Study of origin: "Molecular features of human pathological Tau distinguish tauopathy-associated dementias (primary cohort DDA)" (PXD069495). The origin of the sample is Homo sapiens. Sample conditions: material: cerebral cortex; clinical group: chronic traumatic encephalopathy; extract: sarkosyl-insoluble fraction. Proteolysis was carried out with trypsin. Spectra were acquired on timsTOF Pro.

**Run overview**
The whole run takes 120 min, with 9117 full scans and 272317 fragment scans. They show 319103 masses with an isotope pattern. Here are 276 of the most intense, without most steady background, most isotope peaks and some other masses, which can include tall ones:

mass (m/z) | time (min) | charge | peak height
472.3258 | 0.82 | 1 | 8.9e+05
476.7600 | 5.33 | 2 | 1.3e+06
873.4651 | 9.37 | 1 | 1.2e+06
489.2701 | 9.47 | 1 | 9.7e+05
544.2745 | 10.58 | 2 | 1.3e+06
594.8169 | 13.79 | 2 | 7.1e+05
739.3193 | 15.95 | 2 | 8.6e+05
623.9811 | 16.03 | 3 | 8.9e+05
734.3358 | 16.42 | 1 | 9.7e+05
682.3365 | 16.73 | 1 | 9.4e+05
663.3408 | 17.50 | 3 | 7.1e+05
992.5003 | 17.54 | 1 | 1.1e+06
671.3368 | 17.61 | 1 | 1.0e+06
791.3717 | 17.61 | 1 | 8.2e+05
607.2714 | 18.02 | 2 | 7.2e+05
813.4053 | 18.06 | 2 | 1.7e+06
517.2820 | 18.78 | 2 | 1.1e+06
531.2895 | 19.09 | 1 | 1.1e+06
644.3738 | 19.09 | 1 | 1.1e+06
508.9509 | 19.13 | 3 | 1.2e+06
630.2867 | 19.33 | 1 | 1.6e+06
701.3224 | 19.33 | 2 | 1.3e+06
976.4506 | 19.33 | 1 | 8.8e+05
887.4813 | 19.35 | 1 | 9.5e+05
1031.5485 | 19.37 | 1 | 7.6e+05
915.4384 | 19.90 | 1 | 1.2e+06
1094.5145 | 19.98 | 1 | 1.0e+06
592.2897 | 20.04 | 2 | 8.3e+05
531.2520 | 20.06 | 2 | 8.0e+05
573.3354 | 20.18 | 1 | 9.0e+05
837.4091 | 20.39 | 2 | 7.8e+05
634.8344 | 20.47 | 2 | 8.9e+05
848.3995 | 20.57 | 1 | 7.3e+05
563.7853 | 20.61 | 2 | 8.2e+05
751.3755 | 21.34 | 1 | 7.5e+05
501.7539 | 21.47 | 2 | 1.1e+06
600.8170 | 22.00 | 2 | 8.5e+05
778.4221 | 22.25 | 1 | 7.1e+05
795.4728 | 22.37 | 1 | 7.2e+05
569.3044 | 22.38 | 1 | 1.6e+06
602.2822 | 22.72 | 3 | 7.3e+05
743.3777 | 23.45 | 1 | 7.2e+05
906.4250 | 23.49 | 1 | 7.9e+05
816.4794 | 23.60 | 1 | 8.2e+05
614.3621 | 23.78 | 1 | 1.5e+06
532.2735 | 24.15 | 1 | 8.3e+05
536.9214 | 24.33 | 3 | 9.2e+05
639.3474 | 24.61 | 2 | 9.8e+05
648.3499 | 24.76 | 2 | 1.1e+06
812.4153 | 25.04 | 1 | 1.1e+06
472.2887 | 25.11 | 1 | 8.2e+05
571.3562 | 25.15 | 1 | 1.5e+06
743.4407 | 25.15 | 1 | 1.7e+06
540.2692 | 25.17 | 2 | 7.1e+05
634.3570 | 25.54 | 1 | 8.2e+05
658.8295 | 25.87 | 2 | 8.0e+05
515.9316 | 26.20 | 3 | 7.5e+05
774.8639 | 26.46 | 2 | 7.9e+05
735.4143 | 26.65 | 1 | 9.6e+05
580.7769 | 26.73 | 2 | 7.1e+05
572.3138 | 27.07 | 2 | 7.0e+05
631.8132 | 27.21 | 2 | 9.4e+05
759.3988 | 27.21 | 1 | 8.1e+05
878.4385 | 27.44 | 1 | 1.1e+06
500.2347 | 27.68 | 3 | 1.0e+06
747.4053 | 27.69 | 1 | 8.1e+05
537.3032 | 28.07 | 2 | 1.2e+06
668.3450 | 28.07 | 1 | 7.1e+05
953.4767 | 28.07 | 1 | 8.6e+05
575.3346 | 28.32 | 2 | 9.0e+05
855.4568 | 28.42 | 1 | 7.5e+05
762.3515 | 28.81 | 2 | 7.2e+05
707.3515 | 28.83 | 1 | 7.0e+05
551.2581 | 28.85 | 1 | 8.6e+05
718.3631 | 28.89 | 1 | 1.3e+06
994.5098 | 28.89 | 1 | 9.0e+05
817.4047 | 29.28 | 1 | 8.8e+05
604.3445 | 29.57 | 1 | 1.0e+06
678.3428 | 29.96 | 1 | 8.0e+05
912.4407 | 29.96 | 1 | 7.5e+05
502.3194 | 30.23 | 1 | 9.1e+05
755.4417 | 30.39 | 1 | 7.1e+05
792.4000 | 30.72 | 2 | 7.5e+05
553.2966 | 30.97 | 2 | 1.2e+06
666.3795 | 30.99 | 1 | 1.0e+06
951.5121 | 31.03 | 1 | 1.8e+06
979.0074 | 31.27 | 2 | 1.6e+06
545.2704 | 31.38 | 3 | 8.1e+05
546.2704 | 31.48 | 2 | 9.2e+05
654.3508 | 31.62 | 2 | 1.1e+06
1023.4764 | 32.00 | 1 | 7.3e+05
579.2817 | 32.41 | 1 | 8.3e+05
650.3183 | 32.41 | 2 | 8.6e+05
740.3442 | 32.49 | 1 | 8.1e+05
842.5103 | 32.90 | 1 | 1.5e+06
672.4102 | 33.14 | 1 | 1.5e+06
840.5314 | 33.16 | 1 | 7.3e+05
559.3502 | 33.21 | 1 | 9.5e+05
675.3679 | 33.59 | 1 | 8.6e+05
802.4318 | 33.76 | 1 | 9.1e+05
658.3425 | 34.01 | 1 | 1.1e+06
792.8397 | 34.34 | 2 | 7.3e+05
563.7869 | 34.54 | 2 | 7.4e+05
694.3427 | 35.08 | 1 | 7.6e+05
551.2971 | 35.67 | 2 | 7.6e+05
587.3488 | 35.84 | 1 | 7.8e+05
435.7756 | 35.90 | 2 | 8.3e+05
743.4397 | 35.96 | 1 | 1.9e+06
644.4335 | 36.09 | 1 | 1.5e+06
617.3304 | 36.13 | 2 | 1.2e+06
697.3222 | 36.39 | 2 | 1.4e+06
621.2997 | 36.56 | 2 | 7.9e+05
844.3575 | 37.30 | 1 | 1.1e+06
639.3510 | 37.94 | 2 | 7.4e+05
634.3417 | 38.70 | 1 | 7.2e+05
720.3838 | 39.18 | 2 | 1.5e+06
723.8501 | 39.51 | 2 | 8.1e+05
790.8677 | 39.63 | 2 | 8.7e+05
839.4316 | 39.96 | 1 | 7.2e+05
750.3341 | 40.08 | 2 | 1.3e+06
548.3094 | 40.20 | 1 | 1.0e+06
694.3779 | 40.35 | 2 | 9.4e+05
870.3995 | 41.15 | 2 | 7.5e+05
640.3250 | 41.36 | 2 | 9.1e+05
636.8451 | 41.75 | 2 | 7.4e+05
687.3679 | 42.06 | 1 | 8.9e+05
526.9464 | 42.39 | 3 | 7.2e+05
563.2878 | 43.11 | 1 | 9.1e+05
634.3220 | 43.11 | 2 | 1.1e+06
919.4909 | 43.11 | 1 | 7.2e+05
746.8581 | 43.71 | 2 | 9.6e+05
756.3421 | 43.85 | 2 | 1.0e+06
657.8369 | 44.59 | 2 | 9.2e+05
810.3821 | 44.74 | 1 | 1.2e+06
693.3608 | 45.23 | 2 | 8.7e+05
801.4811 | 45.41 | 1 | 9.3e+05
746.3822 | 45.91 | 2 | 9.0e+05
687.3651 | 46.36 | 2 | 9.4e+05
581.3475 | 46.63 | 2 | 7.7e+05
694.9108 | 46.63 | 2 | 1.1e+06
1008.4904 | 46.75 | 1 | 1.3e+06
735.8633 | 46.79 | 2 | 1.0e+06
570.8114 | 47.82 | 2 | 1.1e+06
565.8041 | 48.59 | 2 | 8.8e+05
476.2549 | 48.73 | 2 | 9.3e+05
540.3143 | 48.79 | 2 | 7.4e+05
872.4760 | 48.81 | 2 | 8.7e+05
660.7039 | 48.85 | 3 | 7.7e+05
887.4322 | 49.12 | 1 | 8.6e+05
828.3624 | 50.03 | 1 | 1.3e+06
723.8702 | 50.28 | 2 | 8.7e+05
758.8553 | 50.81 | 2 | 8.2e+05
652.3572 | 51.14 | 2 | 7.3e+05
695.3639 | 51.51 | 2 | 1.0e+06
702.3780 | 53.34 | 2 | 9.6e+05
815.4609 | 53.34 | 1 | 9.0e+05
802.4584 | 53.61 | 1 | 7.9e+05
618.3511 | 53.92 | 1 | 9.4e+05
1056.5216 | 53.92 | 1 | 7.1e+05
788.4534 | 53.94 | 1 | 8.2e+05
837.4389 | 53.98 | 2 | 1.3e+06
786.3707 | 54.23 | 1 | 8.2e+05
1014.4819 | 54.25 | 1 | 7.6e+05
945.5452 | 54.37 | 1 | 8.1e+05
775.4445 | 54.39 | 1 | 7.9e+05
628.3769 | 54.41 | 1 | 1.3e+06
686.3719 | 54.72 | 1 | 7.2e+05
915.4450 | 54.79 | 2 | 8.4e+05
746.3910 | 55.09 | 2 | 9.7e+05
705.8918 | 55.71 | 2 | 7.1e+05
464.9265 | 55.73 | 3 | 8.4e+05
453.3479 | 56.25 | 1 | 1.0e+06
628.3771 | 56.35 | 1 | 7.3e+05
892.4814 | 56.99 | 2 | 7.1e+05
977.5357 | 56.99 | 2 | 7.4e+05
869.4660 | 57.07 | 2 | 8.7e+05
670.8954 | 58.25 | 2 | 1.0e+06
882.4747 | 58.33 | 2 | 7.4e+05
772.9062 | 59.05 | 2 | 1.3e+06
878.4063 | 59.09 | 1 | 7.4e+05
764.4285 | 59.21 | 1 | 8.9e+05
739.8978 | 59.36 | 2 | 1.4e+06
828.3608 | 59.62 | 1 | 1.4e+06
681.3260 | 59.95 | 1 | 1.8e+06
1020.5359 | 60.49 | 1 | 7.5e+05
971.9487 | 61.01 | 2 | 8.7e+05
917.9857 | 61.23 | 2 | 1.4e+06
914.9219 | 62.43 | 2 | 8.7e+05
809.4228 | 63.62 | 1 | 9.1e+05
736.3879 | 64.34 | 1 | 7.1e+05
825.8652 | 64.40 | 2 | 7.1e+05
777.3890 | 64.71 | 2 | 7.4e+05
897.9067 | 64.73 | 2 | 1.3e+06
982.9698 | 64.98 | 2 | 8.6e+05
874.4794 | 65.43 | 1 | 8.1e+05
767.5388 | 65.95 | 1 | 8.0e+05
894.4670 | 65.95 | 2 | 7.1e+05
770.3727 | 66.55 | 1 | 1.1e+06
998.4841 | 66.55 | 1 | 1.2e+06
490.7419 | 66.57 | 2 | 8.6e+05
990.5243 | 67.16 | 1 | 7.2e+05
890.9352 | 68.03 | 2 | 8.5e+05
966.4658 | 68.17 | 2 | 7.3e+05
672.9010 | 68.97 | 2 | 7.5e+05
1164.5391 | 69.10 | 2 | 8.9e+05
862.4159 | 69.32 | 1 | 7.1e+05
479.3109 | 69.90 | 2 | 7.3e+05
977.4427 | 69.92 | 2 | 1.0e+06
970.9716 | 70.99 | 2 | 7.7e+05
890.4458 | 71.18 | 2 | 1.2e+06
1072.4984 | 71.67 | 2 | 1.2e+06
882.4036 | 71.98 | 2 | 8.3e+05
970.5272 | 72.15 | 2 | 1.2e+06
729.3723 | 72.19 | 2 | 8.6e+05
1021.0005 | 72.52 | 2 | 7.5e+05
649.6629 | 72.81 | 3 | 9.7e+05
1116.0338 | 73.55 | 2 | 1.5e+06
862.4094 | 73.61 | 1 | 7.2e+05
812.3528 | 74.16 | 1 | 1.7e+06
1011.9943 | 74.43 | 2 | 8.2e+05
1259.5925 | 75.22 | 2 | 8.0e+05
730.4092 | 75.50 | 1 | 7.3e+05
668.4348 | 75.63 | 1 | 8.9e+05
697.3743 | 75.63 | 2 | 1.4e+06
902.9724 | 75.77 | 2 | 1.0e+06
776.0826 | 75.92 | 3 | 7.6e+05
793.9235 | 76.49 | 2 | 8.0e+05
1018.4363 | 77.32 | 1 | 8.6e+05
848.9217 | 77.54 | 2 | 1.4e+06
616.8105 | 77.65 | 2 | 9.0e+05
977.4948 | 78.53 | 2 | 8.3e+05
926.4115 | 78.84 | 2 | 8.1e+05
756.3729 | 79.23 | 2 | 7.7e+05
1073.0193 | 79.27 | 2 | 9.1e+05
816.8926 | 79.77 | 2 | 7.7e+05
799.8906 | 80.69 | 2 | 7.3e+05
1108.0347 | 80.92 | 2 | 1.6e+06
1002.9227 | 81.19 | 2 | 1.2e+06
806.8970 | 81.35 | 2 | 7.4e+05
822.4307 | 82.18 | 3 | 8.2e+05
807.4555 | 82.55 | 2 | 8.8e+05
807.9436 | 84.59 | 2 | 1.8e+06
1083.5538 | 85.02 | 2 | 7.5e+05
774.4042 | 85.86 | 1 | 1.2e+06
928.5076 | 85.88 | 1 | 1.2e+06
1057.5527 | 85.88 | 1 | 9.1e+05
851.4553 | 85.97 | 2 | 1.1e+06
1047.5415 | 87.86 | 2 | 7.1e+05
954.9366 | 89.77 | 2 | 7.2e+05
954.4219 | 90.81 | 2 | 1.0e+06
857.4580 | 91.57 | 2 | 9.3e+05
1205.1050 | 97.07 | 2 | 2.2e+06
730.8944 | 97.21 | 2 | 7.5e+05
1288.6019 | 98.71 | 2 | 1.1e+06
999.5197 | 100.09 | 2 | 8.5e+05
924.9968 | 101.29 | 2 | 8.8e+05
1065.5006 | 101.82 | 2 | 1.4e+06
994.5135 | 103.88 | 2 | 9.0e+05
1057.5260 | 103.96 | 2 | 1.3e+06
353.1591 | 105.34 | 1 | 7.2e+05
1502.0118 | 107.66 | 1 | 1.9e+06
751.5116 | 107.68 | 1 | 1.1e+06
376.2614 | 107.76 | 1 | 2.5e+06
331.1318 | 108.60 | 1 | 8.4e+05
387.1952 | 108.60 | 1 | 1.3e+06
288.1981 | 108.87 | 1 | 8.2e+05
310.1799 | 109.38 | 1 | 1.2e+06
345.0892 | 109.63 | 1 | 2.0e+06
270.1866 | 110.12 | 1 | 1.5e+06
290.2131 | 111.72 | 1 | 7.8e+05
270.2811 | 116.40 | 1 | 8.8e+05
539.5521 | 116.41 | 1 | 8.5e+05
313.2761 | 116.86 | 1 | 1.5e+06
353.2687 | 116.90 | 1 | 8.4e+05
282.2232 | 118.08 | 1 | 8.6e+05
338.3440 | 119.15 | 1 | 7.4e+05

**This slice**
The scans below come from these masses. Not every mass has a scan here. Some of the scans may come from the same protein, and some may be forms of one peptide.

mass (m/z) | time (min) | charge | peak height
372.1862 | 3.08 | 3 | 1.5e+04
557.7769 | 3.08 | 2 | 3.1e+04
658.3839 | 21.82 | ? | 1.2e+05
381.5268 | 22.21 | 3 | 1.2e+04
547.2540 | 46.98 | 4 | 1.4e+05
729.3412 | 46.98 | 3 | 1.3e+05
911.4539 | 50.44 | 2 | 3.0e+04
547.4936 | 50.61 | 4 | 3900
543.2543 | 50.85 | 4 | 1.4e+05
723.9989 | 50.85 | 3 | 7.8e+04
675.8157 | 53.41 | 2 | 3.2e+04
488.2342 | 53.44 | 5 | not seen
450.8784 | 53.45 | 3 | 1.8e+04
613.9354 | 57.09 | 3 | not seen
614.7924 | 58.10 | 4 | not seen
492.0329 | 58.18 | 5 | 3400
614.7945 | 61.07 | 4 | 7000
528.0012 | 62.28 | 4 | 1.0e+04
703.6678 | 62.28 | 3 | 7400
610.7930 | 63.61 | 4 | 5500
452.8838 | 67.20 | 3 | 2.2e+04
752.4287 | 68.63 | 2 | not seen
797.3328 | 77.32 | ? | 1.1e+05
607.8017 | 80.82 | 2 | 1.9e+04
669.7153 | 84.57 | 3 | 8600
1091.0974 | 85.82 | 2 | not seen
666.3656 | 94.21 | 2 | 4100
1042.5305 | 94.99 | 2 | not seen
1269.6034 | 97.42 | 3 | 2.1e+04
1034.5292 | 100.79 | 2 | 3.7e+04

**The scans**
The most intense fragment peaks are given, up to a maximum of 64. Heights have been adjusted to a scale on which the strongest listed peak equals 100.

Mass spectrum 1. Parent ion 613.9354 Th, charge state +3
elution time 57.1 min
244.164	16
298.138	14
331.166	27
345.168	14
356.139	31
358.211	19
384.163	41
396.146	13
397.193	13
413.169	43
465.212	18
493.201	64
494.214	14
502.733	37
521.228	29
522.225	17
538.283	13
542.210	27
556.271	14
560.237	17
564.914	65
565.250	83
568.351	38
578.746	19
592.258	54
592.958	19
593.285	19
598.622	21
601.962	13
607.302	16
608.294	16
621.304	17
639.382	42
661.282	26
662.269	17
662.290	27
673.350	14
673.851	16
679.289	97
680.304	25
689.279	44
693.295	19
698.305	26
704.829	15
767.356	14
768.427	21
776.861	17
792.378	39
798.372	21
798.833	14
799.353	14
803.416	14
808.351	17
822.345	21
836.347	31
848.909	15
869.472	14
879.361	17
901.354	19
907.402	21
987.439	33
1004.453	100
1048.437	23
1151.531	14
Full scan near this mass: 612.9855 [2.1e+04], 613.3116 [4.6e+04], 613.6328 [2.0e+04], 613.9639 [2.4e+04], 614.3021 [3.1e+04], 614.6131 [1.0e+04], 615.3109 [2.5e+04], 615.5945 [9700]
Best match: FPAEDEFPDLSAHNNH
ID confidence: 99%
Peak labels:
298.138	internal-PAE
384.163	y3
413.169	internal-PAED
494.214	y9-NH3^2+
502.733	y9^2+
521.228	y4
542.210	internal-PAEDE
560.237	b5
564.914	y15^3+
565.250	y15^3+ iso1
592.258	y5
621.304	internal-PDLSAH
661.282	y6-H2O
662.269	y6-NH3
679.289	y6
689.279	b6
698.305	y12^2+
792.378	y7
808.351	a7
836.347	b7
907.402	y8
987.439	y9-NH3
1004.453	y9
1048.437	b9
1151.531	y10

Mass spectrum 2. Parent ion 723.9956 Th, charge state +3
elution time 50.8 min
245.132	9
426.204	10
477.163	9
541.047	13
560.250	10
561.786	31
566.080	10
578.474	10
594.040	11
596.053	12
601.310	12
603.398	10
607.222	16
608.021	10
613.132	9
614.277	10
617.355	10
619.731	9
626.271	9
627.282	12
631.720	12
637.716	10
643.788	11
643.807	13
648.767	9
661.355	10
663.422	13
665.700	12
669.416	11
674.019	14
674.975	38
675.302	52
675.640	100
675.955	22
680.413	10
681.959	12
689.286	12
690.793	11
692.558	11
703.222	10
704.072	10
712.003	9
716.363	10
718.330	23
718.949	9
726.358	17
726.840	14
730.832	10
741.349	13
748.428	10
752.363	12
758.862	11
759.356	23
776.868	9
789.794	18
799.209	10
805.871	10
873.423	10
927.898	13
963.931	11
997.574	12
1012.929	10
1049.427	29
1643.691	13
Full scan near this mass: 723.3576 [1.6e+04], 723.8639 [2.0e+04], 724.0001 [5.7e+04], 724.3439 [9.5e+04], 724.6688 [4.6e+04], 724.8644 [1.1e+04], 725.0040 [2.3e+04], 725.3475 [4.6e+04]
Against scan 1, the neutral mass is about 330.18 Da heavier. The peaks in common include that scan's b5 and b6. Moved by the same mass, divided by the ion's charge: that scan's y15^3+ to 674.975 (y18^3+ here).
Best match: FPAEDEFPDLSAHNNHMAK
ID confidence: 90%
Peak labels:
245.132	b2
426.204	y7^2+
560.250	b5
561.786	y10^2+
674.975	y18^3+
689.286	b6
718.330	p-NH3^3+
741.349	y13^2+
805.871	y14^2+
927.898	y16^2+

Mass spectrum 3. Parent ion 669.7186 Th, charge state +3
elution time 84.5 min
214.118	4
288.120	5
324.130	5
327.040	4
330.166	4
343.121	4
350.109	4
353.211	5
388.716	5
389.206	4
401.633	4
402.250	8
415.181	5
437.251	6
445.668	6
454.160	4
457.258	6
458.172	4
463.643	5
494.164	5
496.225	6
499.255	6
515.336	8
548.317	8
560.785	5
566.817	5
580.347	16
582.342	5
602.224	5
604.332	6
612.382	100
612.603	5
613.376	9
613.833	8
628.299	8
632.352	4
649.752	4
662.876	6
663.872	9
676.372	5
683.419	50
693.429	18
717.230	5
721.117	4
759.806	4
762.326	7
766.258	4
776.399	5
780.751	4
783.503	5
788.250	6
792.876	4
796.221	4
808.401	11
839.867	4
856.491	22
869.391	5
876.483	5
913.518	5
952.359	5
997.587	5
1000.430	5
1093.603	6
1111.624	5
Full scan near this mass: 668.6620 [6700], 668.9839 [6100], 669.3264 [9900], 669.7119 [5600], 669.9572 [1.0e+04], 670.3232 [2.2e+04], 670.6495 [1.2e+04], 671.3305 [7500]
Best match: LPQIQLYGPTNVAPIINR
ID confidence: 99%
Peak labels:
214.118	internal-NV
402.250	y3
515.336	y4
580.347	b5
612.382	y5
683.419	y6
693.429	b6
856.491	b7
913.518	b8
997.587	y9
1093.603	b10-H2O
1111.624	b10

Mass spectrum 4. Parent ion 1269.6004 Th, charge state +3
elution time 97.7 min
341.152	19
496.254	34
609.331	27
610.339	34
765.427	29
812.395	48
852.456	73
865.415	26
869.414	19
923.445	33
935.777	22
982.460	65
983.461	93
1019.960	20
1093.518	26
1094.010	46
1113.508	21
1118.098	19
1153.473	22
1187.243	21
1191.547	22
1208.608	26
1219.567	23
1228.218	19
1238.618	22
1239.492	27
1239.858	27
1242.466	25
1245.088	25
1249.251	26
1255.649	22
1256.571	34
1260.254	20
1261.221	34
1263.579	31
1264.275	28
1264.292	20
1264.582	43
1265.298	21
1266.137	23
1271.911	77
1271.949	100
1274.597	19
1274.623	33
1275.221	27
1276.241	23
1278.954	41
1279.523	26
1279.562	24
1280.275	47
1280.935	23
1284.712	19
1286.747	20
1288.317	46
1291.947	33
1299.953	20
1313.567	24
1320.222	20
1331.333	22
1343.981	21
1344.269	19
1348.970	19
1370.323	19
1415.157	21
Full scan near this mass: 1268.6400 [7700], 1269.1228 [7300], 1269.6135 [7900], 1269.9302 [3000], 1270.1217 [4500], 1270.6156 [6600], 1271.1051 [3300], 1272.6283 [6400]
Best match: IPPNFEVSHDFAINFDPENPEC[Propionamide]EEISGVIASYR
ID confidence: 90%
Peak labels:
496.254	y4
609.331	y5
765.427	y7
812.395	y14^2+
852.456	y8
869.414	y15^2+
982.460	y17^2+
1113.508	y19^2+
1263.579	p-H2O^3+

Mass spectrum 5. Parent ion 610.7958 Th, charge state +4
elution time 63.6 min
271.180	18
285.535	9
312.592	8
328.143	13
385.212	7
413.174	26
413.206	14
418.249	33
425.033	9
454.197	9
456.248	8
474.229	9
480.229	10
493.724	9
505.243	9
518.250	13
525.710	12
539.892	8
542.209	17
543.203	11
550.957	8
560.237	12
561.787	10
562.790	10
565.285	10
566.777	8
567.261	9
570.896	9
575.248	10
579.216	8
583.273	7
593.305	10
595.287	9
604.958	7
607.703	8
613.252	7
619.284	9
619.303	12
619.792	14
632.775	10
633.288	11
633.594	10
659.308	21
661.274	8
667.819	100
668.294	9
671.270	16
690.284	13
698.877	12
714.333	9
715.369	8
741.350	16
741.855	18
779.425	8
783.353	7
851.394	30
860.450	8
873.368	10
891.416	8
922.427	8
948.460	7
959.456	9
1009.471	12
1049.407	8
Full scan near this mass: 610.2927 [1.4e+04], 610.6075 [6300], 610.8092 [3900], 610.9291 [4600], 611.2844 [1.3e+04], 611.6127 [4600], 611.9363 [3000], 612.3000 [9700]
Against scan 2, this peptide measures about 270.19 Da heavier. The peaks in common include that scan's y10^2+ and y13^2+. Moved by the same mass: scan 2's b6 to 959.456 (b8 here).
Best match: LR[Deamidated]FPAEDEFPDLSAHNNHMAK
ID confidence: 85%
Peak labels:
271.180	b2
413.206	internal-PDLS
418.249	b3
480.229	b8^2+
505.243	y9^2+
542.209	internal-PAEDE
561.787	y10^2+
583.273	y5-NH3
619.284	y11^2+
659.308	y12-NH3^2+
667.819	y12^2+
714.333	y6
715.369	b6
741.350	y13^2+
741.855	y13^2+ iso1
851.394	y7
922.427	y8
959.456	b8
1009.471	y9

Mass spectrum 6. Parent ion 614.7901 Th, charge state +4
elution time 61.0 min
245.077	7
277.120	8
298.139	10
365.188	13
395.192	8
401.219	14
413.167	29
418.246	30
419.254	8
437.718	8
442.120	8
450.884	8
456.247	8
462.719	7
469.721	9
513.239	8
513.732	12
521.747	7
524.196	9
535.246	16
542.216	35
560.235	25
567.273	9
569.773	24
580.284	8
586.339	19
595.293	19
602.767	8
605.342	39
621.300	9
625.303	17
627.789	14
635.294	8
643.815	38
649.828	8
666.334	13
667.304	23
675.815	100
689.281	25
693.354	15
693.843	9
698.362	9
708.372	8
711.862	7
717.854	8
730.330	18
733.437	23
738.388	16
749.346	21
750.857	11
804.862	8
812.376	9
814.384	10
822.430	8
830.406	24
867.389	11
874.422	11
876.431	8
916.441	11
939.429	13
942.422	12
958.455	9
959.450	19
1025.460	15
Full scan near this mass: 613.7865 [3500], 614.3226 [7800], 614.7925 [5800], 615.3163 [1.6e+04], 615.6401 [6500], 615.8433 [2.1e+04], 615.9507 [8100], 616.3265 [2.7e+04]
Best match: LR[Deamidated]FPAEDEFPDLSAHNNHM[Oxidation]AK
ID confidence: 35%
Peak labels:
245.077	internal-ED
277.120	internal-EF
298.139	internal-PAE
365.188	y3
401.219	b3-NH3
413.167	internal-PAED
418.246	b3
437.718	y8-CH4SO^2+
450.884	y12^3+
469.721	y8^2+
513.239	y9^2+
569.773	y10^2+
586.339	b5
621.300	internal-PDLSAH
643.815	y12-CH4SO^2+
666.334	y6-CH4SO
667.304	y12-NH3^2+
675.815	y12^2+
689.281	internal-PAEDEF
698.362	b6-NH3
730.330	y6
749.346	y13^2+
750.857	b13-H2O^2+
804.862	y14-H2O^2+
830.406	b7
867.389	y7
942.422	b8-NH3
959.450	b8
1025.460	y9

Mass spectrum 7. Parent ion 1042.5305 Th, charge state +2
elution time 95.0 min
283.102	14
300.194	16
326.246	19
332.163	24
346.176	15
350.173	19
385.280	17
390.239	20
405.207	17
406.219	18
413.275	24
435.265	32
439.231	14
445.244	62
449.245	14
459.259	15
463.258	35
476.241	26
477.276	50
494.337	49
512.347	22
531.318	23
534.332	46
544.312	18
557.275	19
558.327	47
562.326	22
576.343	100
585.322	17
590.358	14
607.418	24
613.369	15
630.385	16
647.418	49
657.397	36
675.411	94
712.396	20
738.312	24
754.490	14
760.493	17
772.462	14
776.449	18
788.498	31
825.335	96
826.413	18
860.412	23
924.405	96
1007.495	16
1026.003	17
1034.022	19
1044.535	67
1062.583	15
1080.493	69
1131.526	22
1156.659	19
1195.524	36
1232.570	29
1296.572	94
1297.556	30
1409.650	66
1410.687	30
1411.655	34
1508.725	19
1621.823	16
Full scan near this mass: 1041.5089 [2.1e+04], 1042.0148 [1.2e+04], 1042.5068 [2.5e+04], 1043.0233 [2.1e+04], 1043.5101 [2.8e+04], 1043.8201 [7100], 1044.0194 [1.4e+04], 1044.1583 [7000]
Best match: YSVLLVLTDGVVSDM[Oxidation]AETR
ID confidence: 99%
Peak labels:
300.194	internal-SVL
326.246	internal-VLL
332.163	b3-H2O
350.173	b3
405.207	y3
413.275	internal-SVLL
445.244	b4-H2O
463.258	b4
476.241	y4
558.327	b5-H2O
576.343	b5
657.397	b6-H2O
675.411	b6
738.312	y6
760.493	a7
788.498	b7
825.335	y7
860.412	y8-CH4SO
924.405	y8
1034.022	p-NH3^2+
1080.493	y10
1131.526	y11-CH4SO
1195.524	y11
1232.570	y12-CH4SO
1296.572	y12
1409.650	y13
1508.725	y14
1621.823	y15

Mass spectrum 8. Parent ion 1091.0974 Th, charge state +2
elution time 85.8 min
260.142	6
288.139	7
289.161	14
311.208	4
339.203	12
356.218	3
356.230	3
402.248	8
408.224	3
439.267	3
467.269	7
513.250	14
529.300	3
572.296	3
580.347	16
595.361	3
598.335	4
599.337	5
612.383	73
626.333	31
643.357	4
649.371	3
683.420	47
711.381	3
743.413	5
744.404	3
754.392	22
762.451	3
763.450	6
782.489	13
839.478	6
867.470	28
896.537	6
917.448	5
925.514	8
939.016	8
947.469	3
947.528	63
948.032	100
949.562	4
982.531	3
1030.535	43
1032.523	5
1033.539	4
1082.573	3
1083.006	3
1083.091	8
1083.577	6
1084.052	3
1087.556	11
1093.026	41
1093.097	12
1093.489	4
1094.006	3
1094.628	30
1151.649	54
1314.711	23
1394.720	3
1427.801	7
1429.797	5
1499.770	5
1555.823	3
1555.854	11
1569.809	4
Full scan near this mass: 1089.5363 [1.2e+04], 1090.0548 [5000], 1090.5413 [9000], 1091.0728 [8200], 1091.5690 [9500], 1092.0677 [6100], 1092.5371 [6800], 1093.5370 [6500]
Relative to scan 3, the neutral mass is about 174.05 Da heavier. Shared peaks include that scan's y3, y5 and y6. Shifted by that mass: scan 3's b5 to 754.392 (b6 here), b6 to 867.470 (b7 here), b7 to 1030.535 (b8 here), b8 to 1087.556 (b9 here).
Best match: C[Propionamide]LPQIQLYGPTNVAPIINR
ID confidence: 99%
Peak labels:
260.142	a2
288.139	b2
289.161	y2
339.203	internal-LPQ
402.248	y3
513.250	b4
580.347	internal-PQIQL
595.361	y5-NH3
598.335	a5
612.383	y5
626.333	b5
683.420	y6
743.413	internal-PQIQLY
754.392	b6
782.489	y7
839.478	a7
867.470	b7
896.537	y8
939.016	y17-NH3^2+
947.528	y17^2+
948.032	y17^2+ iso1
1030.535	b8
1082.573	p-NH3^2+
1087.556	b9
1094.628	y10
1151.649	y11
1314.711	y12
1427.801	y13
1555.854	y14
1569.809	b14

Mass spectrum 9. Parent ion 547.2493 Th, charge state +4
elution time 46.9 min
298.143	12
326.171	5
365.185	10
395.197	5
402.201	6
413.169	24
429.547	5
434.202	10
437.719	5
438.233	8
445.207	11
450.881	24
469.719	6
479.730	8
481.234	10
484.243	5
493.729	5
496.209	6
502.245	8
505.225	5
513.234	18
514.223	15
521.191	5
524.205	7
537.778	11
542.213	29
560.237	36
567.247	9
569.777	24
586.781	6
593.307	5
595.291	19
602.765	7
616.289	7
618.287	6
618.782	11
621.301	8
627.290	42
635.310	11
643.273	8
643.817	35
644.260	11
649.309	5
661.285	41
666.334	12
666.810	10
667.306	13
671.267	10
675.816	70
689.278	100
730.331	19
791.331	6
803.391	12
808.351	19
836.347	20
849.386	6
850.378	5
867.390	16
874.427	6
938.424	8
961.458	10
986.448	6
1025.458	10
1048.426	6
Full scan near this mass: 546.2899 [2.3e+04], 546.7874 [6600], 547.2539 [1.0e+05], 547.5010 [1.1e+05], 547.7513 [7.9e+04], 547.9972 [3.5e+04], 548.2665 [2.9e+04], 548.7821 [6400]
Relative to scan 2, the neutral mass is about 16.00 Da heavier. The peaks in common include scan 2's b5 and b6. Moved by the same mass, divided by the ion's charge: scan 2's y7^2+ to 434.202, y10^2+ to 569.777.
Best match: FPAEDEFPDLSAHNNHM[Oxidation]AK
ID confidence: 98%
Peak labels:
298.143	internal-PAE
326.171	internal-PDL
365.185	y3
402.201	y7-CH4SO^2+
413.169	internal-PAED
434.202	y7^2+
437.719	y8-CH4SO^2+
445.207	b4
450.881	y12^3+
469.719	y8^2+
481.234	y9-CH4SO^2+
484.243	internal-PDLSA
502.245	y4
513.234	y9^2+
521.191	internal-EDEF
537.778	y10-CH4SO^2+
542.213	internal-PAEDE
560.237	b5
569.777	y10^2+
595.291	y11-CH4SO^2+
616.289	y5
618.287	y11-H2O^2+
618.782	y11-NH3^2+
621.301	internal-PDLSAH
627.290	y11^2+
643.817	y12-CH4SO^2+
661.285	a6
666.334	y6-CH4SO
666.810	y12-H2O^2+
667.306	y12-NH3^2+
671.267	b6-H2O
675.816	y12^2+
689.278	b6
730.331	y6
803.391	y7-CH4SO
808.351	a7
836.347	b7
867.390	y7
874.427	y8-CH4SO
938.424	y8
961.458	y9-CH4SO
1025.458	y9
1048.426	b9

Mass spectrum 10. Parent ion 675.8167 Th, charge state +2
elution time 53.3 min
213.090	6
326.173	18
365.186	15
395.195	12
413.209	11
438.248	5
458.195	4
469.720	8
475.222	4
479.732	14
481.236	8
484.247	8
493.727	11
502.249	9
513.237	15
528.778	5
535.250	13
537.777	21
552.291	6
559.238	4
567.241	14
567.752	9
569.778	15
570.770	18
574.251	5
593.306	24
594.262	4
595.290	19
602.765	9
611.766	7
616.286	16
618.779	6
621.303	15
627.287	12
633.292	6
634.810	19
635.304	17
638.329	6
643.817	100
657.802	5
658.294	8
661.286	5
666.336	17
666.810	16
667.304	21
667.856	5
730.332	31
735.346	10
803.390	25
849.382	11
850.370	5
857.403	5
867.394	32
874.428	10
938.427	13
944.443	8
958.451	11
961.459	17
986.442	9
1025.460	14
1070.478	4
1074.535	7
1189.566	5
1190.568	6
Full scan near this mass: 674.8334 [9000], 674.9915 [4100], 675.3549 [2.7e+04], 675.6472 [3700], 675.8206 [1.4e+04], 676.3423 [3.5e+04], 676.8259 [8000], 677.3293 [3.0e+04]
Against scan 9, this peptide measures about 835.35 Da lighter. Shared peaks include that scan's y6, y7, y8, y8^2+, y9, y9^2+, y10^2+ and y11^2+.
Best match: PDLSAHNNHM[Oxidation]AK
ID confidence: 99%
Peak labels:
213.090	b2
326.173	b3
365.186	y3
395.195	b4-H2O
413.209	b4
438.248	y4-CH4SO
469.720	y8^2+
481.236	y9-CH4SO^2+
484.247	b5
493.727	b9^2+
502.249	y4
513.237	y9^2+
537.777	y10-CH4SO^2+
552.291	y5-CH4SO
567.241	b10^2+
569.778	y10^2+
593.306	a6
595.290	y11-CH4SO^2+
602.765	b11^2+
616.286	y5
618.779	y11-NH3^2+
621.303	b6
627.287	y11^2+
643.817	p-CH4SO^2+
666.336	y6-CH4SO
666.810	p-H2O^2+
667.304	p-NH3^2+
730.332	y6
735.346	b7
803.390	y7-CH4SO
849.382	b8
850.370	y7-NH3
867.394	y7
874.428	y8-CH4SO
938.427	y8
958.451	a9
961.459	y9-CH4SO
986.442	b9
1025.460	y9

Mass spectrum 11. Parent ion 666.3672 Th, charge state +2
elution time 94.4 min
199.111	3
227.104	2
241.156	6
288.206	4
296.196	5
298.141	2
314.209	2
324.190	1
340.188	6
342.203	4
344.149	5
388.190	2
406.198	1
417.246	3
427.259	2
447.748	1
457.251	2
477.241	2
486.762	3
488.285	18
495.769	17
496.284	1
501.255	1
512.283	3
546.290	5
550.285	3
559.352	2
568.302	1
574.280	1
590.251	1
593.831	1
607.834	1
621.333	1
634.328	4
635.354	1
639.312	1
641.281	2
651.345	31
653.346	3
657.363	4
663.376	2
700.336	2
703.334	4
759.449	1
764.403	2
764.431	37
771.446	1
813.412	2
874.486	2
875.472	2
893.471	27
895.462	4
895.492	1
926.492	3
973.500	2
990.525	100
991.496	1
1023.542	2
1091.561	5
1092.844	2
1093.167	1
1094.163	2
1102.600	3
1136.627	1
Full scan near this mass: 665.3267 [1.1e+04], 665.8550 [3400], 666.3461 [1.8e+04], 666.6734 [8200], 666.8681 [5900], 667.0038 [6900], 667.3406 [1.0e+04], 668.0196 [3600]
Best match: [Formyl]-VLTPELYAELR
ID confidence: 85%
Peak labels:
227.104	internal-PE
241.156	b2
288.206	y2
314.209	a3
324.190	b3-H2O
340.188	internal-PEL
342.203	b3
388.190	internal-ELY-H2O
406.198	internal-ELY
417.246	y3
486.762	y8-H2O^2+
488.285	y4
495.769	y8^2+
546.290	y9^2+
550.285	b5-H2O
568.302	b5
593.831	y10-H2O^2+
634.328	y5-NH3
651.345	y5
657.363	p-H2O^2+
663.376	b6-H2O
703.334	internal-PELYAE
764.431	y6
875.472	y7-H2O
893.471	y7
973.500	y8-NH3
990.525	y8
1091.561	y9

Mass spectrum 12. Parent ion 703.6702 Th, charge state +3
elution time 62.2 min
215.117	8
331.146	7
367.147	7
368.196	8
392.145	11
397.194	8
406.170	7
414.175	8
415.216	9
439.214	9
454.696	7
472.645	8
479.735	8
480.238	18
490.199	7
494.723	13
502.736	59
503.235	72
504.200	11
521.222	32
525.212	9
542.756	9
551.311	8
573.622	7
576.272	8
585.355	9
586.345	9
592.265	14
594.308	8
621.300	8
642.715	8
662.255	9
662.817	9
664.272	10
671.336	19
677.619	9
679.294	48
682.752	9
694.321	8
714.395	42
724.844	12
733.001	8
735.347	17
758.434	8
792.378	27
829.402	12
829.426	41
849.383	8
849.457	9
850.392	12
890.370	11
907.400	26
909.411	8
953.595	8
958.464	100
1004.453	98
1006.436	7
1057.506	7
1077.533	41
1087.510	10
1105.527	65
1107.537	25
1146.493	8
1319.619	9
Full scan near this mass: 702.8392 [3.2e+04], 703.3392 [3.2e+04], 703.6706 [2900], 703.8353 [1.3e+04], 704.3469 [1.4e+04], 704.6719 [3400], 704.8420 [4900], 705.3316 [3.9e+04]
Compared with scan 1, this peptide measures about 269.20 Da heavier. Recurring here: that scan's y4, y5, y6, y7, y8, y9 and y9^2+. Shifted by that mass: that scan's b5 to 829.426 (b7 here), b6 to 958.464 (b8 here), b7 to 1105.527 (b9 here).
Best match: LRFPAEDEFPDLSAHNNH
ID confidence: 99%
Peak labels:
331.146	y6-H2O^2+
392.145	internal-DEF
415.216	b7^2+
479.735	b8^2+
502.736	y9^2+
503.235	y9^2+ iso1
504.200	y4-NH3
521.222	y4
576.272	y10^2+
585.355	b5
592.265	y5
621.300	internal-PDLSAH
662.255	y6-NH3
679.294	y6
714.395	b6
792.378	y7
829.426	b7
890.370	y8-NH3
907.400	y8
958.464	b8
1004.453	y9
1087.510	b9-H2O
1105.527	b9

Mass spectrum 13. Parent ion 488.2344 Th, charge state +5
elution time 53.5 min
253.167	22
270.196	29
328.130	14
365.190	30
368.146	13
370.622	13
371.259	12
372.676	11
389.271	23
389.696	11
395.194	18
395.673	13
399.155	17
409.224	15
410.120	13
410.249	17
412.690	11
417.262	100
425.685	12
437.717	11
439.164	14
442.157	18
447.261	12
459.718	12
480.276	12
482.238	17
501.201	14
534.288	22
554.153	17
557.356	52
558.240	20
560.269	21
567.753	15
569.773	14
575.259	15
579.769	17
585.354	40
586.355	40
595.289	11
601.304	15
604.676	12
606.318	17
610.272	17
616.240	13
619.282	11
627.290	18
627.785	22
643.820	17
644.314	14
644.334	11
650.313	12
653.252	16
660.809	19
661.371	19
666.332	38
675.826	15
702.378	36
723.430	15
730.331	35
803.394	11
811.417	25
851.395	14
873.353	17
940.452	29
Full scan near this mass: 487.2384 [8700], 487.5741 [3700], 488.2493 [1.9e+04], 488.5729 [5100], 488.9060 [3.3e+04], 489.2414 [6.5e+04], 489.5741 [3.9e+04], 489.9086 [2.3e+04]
Best match: LRFPAED[Dehydrated]EFPDLSAHNNHM[Oxidation]AK
ID confidence: 50%
Close rivals: LRFPAE[Dehydrated]DEFPDLSAHNNHM[Oxidation]AK - 40%
Peak labels for the first candidate:
253.167	b2-NH3
270.196	b2
365.190	y3
389.271	a3
409.224	internal-LSAH
417.262	b3
425.685	y7-NH3^2+
557.356	a5
569.773	y10^2+
575.259	y15^3+
585.354	b5
595.289	y11-CH4SO^2+
627.290	y11^2+
643.820	y12-CH4SO^2+
650.313	b11^2+
666.332	y6-CH4SO
675.826	y12^2+
730.331	y6
803.394	y7-CH4SO
811.417	b7
940.452	b8

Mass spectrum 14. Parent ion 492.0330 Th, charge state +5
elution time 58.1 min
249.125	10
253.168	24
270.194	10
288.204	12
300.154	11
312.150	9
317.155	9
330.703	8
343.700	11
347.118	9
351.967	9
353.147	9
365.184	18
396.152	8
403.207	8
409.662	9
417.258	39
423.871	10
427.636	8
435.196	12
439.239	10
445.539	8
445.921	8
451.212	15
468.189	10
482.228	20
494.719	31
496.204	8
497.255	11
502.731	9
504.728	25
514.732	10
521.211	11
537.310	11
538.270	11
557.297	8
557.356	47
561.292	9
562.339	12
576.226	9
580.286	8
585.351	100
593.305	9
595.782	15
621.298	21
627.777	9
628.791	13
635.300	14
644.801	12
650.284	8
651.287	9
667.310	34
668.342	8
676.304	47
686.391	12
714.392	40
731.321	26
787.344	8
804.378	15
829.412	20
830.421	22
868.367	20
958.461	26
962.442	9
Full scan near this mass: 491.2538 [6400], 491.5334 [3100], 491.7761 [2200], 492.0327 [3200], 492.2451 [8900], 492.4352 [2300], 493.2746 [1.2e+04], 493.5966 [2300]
Best match: LRFPAEDEFPDLSAHNN[Deamidated]HM[Oxidation]AK
ID confidence: 50%
Close rivals: LRFPAEDEFPDLSAHN[Deamidated]NHM[Oxidation]AK - 45%
Peak labels for the first candidate:
253.168	b2-NH3
270.194	b2
365.184	y3
417.258	b3
451.212	y12^3+
504.728	y9-H2O^2+
557.356	a5
585.351	b5
595.782	y11-CH4SO^2+
621.298	internal-PDLSAH
627.777	y11^2+
667.310	y12-H2O^2+
676.304	y12^2+
714.392	b6
731.321	y6
804.378	y7-CH4SO
829.412	b7
868.367	y7
958.461	b8
962.442	y9-CH4SO

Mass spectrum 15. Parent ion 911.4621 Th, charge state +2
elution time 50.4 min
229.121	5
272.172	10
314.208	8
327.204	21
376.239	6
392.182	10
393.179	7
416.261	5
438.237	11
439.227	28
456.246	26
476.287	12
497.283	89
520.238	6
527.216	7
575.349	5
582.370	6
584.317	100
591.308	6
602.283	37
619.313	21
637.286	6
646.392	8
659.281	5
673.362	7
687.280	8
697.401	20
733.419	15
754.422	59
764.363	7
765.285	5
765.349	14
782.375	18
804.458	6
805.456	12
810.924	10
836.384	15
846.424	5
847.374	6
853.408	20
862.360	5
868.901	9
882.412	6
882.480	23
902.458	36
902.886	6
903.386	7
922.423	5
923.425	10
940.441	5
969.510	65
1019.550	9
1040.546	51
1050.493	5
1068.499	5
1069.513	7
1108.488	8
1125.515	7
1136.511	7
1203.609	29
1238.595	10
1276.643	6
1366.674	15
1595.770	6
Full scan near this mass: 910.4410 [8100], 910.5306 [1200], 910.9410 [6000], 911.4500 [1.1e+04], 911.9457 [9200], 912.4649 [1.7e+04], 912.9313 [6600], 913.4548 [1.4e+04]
Best match: QVVEYYASQGISPGAPR
ID confidence: 99%
Peak labels:
272.172	y2
327.204	b3
392.182	internal-VEY
438.237	b4-H2O
456.246	b4
497.283	y5
527.216	internal-EYYA
584.317	y6
602.283	b5-NH3
619.313	b5
697.401	y7
754.422	y8
764.363	b6-H2O
765.349	b6-NH3
782.375	b6
836.384	b7-NH3
853.408	b7
882.480	y9
902.458	p-H2O^2+
922.423	b8-H2O
923.425	b8-NH3
940.441	b8
969.510	y10
1040.546	y11
1050.493	b9-H2O
1068.499	b9
1108.488	b10-NH3
1125.515	b10
1203.609	y12
1238.595	b11
1366.674	y13

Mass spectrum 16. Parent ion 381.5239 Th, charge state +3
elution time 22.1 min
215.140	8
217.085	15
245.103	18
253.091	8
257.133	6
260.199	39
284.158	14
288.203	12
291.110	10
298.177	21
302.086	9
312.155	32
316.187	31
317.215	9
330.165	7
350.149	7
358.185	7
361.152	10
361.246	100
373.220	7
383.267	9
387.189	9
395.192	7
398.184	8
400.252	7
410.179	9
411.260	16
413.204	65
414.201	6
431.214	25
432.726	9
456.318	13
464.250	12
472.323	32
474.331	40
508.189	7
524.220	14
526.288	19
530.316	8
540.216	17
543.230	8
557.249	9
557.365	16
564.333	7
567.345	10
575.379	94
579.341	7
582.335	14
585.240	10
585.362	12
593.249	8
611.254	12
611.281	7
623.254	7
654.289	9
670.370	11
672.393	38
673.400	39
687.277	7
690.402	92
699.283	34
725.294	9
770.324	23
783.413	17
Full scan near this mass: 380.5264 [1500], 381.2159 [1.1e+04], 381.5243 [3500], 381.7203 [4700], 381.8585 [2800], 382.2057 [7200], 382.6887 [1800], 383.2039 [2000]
Best match: not identified

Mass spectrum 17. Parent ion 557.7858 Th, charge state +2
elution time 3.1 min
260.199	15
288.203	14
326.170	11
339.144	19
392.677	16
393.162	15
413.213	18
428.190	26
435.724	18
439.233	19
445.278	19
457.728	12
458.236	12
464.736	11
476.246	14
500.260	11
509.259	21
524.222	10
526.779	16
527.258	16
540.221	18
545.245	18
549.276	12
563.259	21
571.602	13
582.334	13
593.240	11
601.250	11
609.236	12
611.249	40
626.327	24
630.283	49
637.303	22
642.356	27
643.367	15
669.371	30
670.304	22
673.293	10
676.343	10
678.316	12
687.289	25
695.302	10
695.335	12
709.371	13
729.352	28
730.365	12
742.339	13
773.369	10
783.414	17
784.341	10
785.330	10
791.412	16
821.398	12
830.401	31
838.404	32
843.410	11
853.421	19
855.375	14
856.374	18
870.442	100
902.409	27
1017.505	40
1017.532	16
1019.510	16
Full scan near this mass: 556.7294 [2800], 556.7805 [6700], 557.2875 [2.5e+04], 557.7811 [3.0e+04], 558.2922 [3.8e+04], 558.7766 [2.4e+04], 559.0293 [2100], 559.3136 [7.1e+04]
Best match: PFSNSHNALK
ID confidence: 99%
Peak labels:
260.199	y2
339.144	internal-NSH
392.677	b7^2+
428.190	b8^2+
435.724	y8^2+
445.278	y4
500.260	y9-H2O^2+
509.259	y9^2+
549.276	p-NH3^2+
582.334	y5
669.371	y6
670.304	b6
783.414	y7
784.341	b7
853.421	y8-NH3
855.375	b8
870.442	y8
1017.505	y9

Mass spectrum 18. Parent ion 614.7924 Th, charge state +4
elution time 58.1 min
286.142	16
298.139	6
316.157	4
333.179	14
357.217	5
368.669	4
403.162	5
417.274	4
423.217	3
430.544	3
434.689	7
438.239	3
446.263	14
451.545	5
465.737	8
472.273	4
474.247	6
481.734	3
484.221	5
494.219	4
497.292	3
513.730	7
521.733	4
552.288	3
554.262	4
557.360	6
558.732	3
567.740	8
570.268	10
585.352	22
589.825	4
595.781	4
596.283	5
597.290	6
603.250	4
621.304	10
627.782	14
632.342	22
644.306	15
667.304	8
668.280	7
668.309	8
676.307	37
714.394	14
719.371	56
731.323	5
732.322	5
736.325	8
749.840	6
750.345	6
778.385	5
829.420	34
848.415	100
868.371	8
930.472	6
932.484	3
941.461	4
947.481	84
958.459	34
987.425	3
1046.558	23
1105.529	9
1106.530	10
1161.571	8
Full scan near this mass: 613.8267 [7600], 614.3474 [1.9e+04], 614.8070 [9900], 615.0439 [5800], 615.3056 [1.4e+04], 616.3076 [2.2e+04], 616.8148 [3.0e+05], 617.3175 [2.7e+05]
Best match: LRFPAEDEFPDLSAHN[Deamidated]NHM[Oxidation]AK
ID confidence: 45%
Close rivals: LRFPAEDEFPDLSAHNN[Deamidated]HM[Oxidation]AK - 45%
Peak labels for the first candidate:
298.139	internal-PAE
434.689	y7^2+
497.292	b4-NH3
513.730	y9^2+
552.288	y5-CH4SO
557.360	a5
570.268	y10^2+
585.352	b5
595.781	y11-CH4SO^2+
596.283	y11-CH4SO^2+ iso1
621.304	internal-PDLSAH
627.782	y11^2+
644.306	y12-CH4SO^2+
667.304	y12-H2O^2+
676.307	y12^2+
714.394	b6
731.323	y6
749.840	y13^2+
750.345	y13^2+ iso1
829.420	b7
868.371	y7
930.472	a8
958.459	b8
1105.529	b9
1106.530	b9 iso1

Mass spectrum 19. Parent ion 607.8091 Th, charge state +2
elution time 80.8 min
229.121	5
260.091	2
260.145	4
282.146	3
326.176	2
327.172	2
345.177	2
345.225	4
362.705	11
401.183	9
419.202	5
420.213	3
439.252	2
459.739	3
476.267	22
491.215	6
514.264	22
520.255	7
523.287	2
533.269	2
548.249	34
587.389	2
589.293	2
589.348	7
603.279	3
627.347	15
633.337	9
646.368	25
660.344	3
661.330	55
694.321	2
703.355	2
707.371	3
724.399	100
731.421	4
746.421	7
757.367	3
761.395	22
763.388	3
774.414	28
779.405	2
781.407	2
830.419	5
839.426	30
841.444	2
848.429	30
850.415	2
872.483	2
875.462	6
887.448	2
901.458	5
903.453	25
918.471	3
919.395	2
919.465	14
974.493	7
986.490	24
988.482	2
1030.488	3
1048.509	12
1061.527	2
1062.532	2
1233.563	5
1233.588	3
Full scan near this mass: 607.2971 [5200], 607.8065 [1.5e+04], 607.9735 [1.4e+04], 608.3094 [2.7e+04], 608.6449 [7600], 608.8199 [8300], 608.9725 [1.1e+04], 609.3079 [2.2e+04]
Best match: DLFDPIIED[Dehydrated]R
ID confidence: 50%
Close rivals: DLFDPIIE[Dehydrated]DR - 40%
Peak labels for the first candidate:
229.121	b2
362.705	y6^2+
401.183	y3
420.213	y7^2+
491.215	b4
514.264	y4
627.347	y5
707.371	y6-NH3
724.399	y6
839.426	y7
986.490	y8

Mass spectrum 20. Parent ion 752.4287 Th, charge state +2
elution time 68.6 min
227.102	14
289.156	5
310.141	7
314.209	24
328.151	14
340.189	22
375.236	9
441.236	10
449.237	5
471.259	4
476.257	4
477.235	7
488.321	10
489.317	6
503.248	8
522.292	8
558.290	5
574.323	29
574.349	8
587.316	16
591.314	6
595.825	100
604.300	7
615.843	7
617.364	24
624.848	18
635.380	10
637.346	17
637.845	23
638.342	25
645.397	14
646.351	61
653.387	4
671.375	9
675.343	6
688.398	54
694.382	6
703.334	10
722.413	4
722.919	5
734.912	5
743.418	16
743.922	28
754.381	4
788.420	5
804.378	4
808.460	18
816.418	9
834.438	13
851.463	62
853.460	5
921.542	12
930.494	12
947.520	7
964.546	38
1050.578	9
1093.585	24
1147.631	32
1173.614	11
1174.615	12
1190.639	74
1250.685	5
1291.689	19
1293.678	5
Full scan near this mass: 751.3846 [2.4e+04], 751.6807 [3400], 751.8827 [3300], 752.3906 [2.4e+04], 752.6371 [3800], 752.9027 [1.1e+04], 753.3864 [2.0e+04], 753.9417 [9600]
Best match: VLTPELYAELR[Deamidated]AK
ID confidence: 70%
Peak labels:
227.102	internal-PE
310.141	internal-TPE-H2O
314.209	b3
328.151	internal-TPE
340.189	internal-PEL
375.236	y3
441.236	internal-LTPE
471.259	internal-AELR[Deamidated]
477.235	internal-ELYA
488.321	y4
503.248	internal-PELY
522.292	b5-H2O
587.316	y10-NH3^2+
595.825	y10^2+
617.364	y5
635.380	b6-H2O
637.346	y11-H2O^2+
637.845	y11-H2O^2+ iso1
638.342	y11-H2O^2+ iso2
646.351	y11^2+
653.387	b6
671.375	y6-NH3
688.398	y6
694.382	y12-NH3^2+
703.334	internal-PELYAE
743.418	p-H2O^2+
743.922	p-H2O^2+ iso1
834.438	y7-NH3
851.463	y7
947.520	y8-NH3
964.546	y8
1093.585	y9
1173.614	y10-NH3
1174.615	y10-NH3 iso1
1190.639	y10
1291.689	y11

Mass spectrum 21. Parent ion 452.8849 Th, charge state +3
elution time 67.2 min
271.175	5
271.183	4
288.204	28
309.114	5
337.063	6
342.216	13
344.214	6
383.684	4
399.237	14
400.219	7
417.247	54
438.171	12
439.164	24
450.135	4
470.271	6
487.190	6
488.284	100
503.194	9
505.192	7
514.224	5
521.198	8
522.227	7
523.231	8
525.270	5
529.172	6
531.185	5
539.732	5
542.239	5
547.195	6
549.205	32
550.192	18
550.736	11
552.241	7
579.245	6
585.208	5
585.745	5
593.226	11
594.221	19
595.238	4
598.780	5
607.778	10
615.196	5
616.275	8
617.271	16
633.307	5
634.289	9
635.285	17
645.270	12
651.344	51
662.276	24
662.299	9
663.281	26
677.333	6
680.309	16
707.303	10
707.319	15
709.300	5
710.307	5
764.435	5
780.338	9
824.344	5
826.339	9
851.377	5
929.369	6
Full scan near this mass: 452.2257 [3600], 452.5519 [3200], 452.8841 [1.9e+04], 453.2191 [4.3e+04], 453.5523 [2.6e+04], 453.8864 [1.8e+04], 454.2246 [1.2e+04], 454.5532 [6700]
Against scan 11, the neutral mass is about 24.91 Da heavier. Recurring here: that scan's y2, y3, y4, y5 and y6. Shifted by that mass: that scan's b5 to 593.226.
Best match: VLTPELYAELR with an iron(III) ion in place of three protons (+52.911 Da) (unlocalised)
ID confidence: 90%
Peak labels:
271.175	y2-NH3
288.204	y2
399.237	y3-H2O
400.219	y3-NH3
417.247	y3
470.271	y4-H2O
488.284	y4
522.227	y8^2+
593.226	b5
651.344	y5
764.435	y6
929.369	y7-NH3

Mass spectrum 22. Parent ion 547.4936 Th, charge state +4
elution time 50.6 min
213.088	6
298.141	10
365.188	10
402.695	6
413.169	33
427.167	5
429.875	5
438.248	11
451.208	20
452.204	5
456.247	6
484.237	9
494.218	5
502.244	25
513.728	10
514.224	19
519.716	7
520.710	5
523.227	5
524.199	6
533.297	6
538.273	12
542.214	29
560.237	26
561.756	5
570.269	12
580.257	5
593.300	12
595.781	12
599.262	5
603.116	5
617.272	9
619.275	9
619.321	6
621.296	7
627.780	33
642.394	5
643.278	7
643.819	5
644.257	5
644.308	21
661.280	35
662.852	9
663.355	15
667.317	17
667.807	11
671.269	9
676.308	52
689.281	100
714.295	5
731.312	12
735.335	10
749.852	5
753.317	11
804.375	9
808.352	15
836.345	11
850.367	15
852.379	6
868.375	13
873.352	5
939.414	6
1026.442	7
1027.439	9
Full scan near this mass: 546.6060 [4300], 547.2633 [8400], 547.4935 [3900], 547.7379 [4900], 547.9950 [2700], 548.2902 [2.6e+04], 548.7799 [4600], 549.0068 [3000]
Compared with scan 9, the neutral mass is about 0.98 Da heavier. Shared peaks include that scan's b5, b6, b7, y3 and y4. Shifted by that mass: scan 9's y5 to 617.272, y6 to 731.312, y7 to 868.375, y8 to 939.414, y9 to 1026.442.
Best match: FPAEDEFPDLSAHNN[Deamidated]HM[Oxidation]AK
ID confidence: 85%
Close rivals: FPAEDEFPDLSAHN[Deamidated]NHM[Oxidation]AK - 10%
Peak labels for the first candidate:
213.088	internal-PD
298.141	internal-PAE
365.188	y3
413.169	internal-PAED
438.248	y4-CH4SO
451.208	y12^3+
484.237	y4-H2O
502.244	y4
513.728	y9^2+
538.273	y10-CH4SO^2+
542.214	internal-PAEDE
560.237	b5
561.756	y10-NH3^2+
570.269	y10^2+
595.781	y11-CH4SO^2+
617.272	y5
619.275	y11-NH3^2+
627.780	y11^2+
644.308	y12-CH4SO^2+
661.280	a6
667.317	y6-CH4SO
671.269	b6-H2O
676.308	y12^2+
689.281	b6
714.295	y6-NH3
731.312	y6
749.852	y13^2+
804.375	y7-CH4SO
808.352	a7
836.345	b7
868.375	y7
939.414	y8
1026.442	y9
1027.439	y9 iso1

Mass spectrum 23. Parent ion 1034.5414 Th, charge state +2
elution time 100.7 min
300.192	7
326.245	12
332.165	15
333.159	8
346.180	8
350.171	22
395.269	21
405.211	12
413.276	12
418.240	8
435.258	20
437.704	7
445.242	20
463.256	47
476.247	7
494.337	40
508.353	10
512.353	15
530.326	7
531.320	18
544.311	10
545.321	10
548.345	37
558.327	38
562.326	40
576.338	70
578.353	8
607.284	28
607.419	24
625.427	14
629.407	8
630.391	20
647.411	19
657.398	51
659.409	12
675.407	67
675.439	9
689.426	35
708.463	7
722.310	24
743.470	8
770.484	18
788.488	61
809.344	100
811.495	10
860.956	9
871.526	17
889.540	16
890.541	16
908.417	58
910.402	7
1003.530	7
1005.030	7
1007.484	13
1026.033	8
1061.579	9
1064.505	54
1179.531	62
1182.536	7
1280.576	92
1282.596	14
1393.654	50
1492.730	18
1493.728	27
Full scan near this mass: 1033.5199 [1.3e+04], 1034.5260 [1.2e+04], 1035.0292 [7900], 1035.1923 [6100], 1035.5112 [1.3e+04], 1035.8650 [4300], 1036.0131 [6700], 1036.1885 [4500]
Against scan 7, the neutral mass is about 15.98 Da lighter. The peaks in common include scan 7's b3, b4, b5, b6, b7, y3 and y4. Moved by the same mass: scan 7's y7 to 809.344, y8 to 908.417, y10 to 1064.505, y11 to 1179.531, y12 to 1280.576.
Best match: YSVLLVLTDGVVSDMAETR
ID confidence: 99%
Peak labels:
300.192	internal-SVL
326.245	internal-VLL
332.165	b3-H2O
350.171	b3
405.211	y3
413.276	internal-SVLL
435.258	a4
445.242	b4-H2O
463.256	b4
476.247	y4
548.345	a5
558.327	b5-H2O
576.338	b5
607.284	y5
647.411	a6
657.398	b6-H2O
675.407	b6
722.310	y6
770.484	b7-H2O
788.488	b7
809.344	y7
871.526	b8-H2O
889.540	b8
890.541	b8 iso1
908.417	y8
1007.484	y9
1026.033	p-NH3^2+
1061.579	b10
1064.505	y10
1179.531	y11
1280.576	y12
1393.654	y13
1492.730	y14
1493.728	y14 iso1

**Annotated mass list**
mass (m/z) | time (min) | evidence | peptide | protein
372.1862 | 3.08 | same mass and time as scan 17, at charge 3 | PFSNSHNALK | CKB
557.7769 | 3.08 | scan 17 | PFSNSHNALK | CKB
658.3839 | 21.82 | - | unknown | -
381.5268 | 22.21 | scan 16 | unknown | -
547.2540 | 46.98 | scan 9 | FPAEDEFPDLSAHNNHM[Oxidation]AK | CKB
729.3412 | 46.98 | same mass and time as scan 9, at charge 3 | FPAEDEFPDLSAHNNHM[Oxidation]AK | CKB
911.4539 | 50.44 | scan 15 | QVVEYYASQGISPGAPR | CPNE6
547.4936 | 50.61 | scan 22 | FPAEDEFPDLSAHNN[Deamidated]HM[Oxidation]AK (site uncertain) | CKB
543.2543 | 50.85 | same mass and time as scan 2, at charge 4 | FPAEDEFPDLSAHNNHMAK | CKB
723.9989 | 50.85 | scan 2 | FPAEDEFPDLSAHNNHMAK | CKB
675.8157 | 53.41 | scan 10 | PDLSAHNNHM[Oxidation]AK | CKB
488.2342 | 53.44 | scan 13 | LRFPAED[Dehydrated]EFPDLSAHNNHM[Oxidation]AK (site uncertain) | CKB
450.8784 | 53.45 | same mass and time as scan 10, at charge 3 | PDLSAHNNHM[Oxidation]AK | CKB
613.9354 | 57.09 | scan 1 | FPAEDEFPDLSAHNNH | CKB
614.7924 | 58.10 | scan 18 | LRFPAEDEFPDLSAHN[Deamidated]NHM[Oxidation]AK (site uncertain) | CKB
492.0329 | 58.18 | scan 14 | LRFPAEDEFPDLSAHNN[Deamidated]HM[Oxidation]AK (site uncertain) | CKB
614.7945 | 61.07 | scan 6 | LR[Deamidated]FPAEDEFPDLSAHNNHM[Oxidation]AK (only a guess) | CKB, if the peptide is right
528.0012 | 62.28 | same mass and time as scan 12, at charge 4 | LRFPAEDEFPDLSAHNNH | CKB
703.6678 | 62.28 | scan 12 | LRFPAEDEFPDLSAHNNH | CKB
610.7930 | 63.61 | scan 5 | LR[Deamidated]FPAEDEFPDLSAHNNHMAK | CKB
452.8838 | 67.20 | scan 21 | VLTPELYAELR + an iron(III) ion in place of three protons (+52.911 Da) (site open) | CKB
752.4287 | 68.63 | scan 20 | VLTPELYAELR[Deamidated]AK (uncertain) | CKB, if the peptide is right
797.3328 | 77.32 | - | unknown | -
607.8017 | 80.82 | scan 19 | DLFDPIIED[Dehydrated]R (site uncertain) | CKB
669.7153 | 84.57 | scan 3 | LPQIQLYGPTNVAPIINR | CPNE6
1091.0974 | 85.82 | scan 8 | C[Propionamide]LPQIQLYGPTNVAPIINR | CPNE6
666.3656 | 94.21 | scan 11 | [Formyl]-VLTPELYAELR | CKB
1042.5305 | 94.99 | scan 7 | YSVLLVLTDGVVSDM[Oxidation]AETR | CPNE6
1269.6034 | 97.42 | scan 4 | IPPNFEVSHDFAINFDPENPEC[Propionamide]EEISGVIASYR | CPNE6
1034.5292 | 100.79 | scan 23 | YSVLLVLTDGVVSDMAETR | CPNE6

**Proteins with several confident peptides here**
- Scans 1, 2, 5, 9, 10, 11, 12, 13, 14, 17, 18, 19, 21 and 22: 8 peptides of Creatine kinase B-type (CKB, P12277). These scans cover residues 2-43 and 87-96 of its 381 residues. Scans 6 and 20 may belong here too.
- Scans 3, 4, 7, 8, 15 and 23: 5 peptides of Copine-6 (CPNE6, O95741). These scans cover residues 366-398, 400-418, 435-453 and 529-545 of its 557 residues.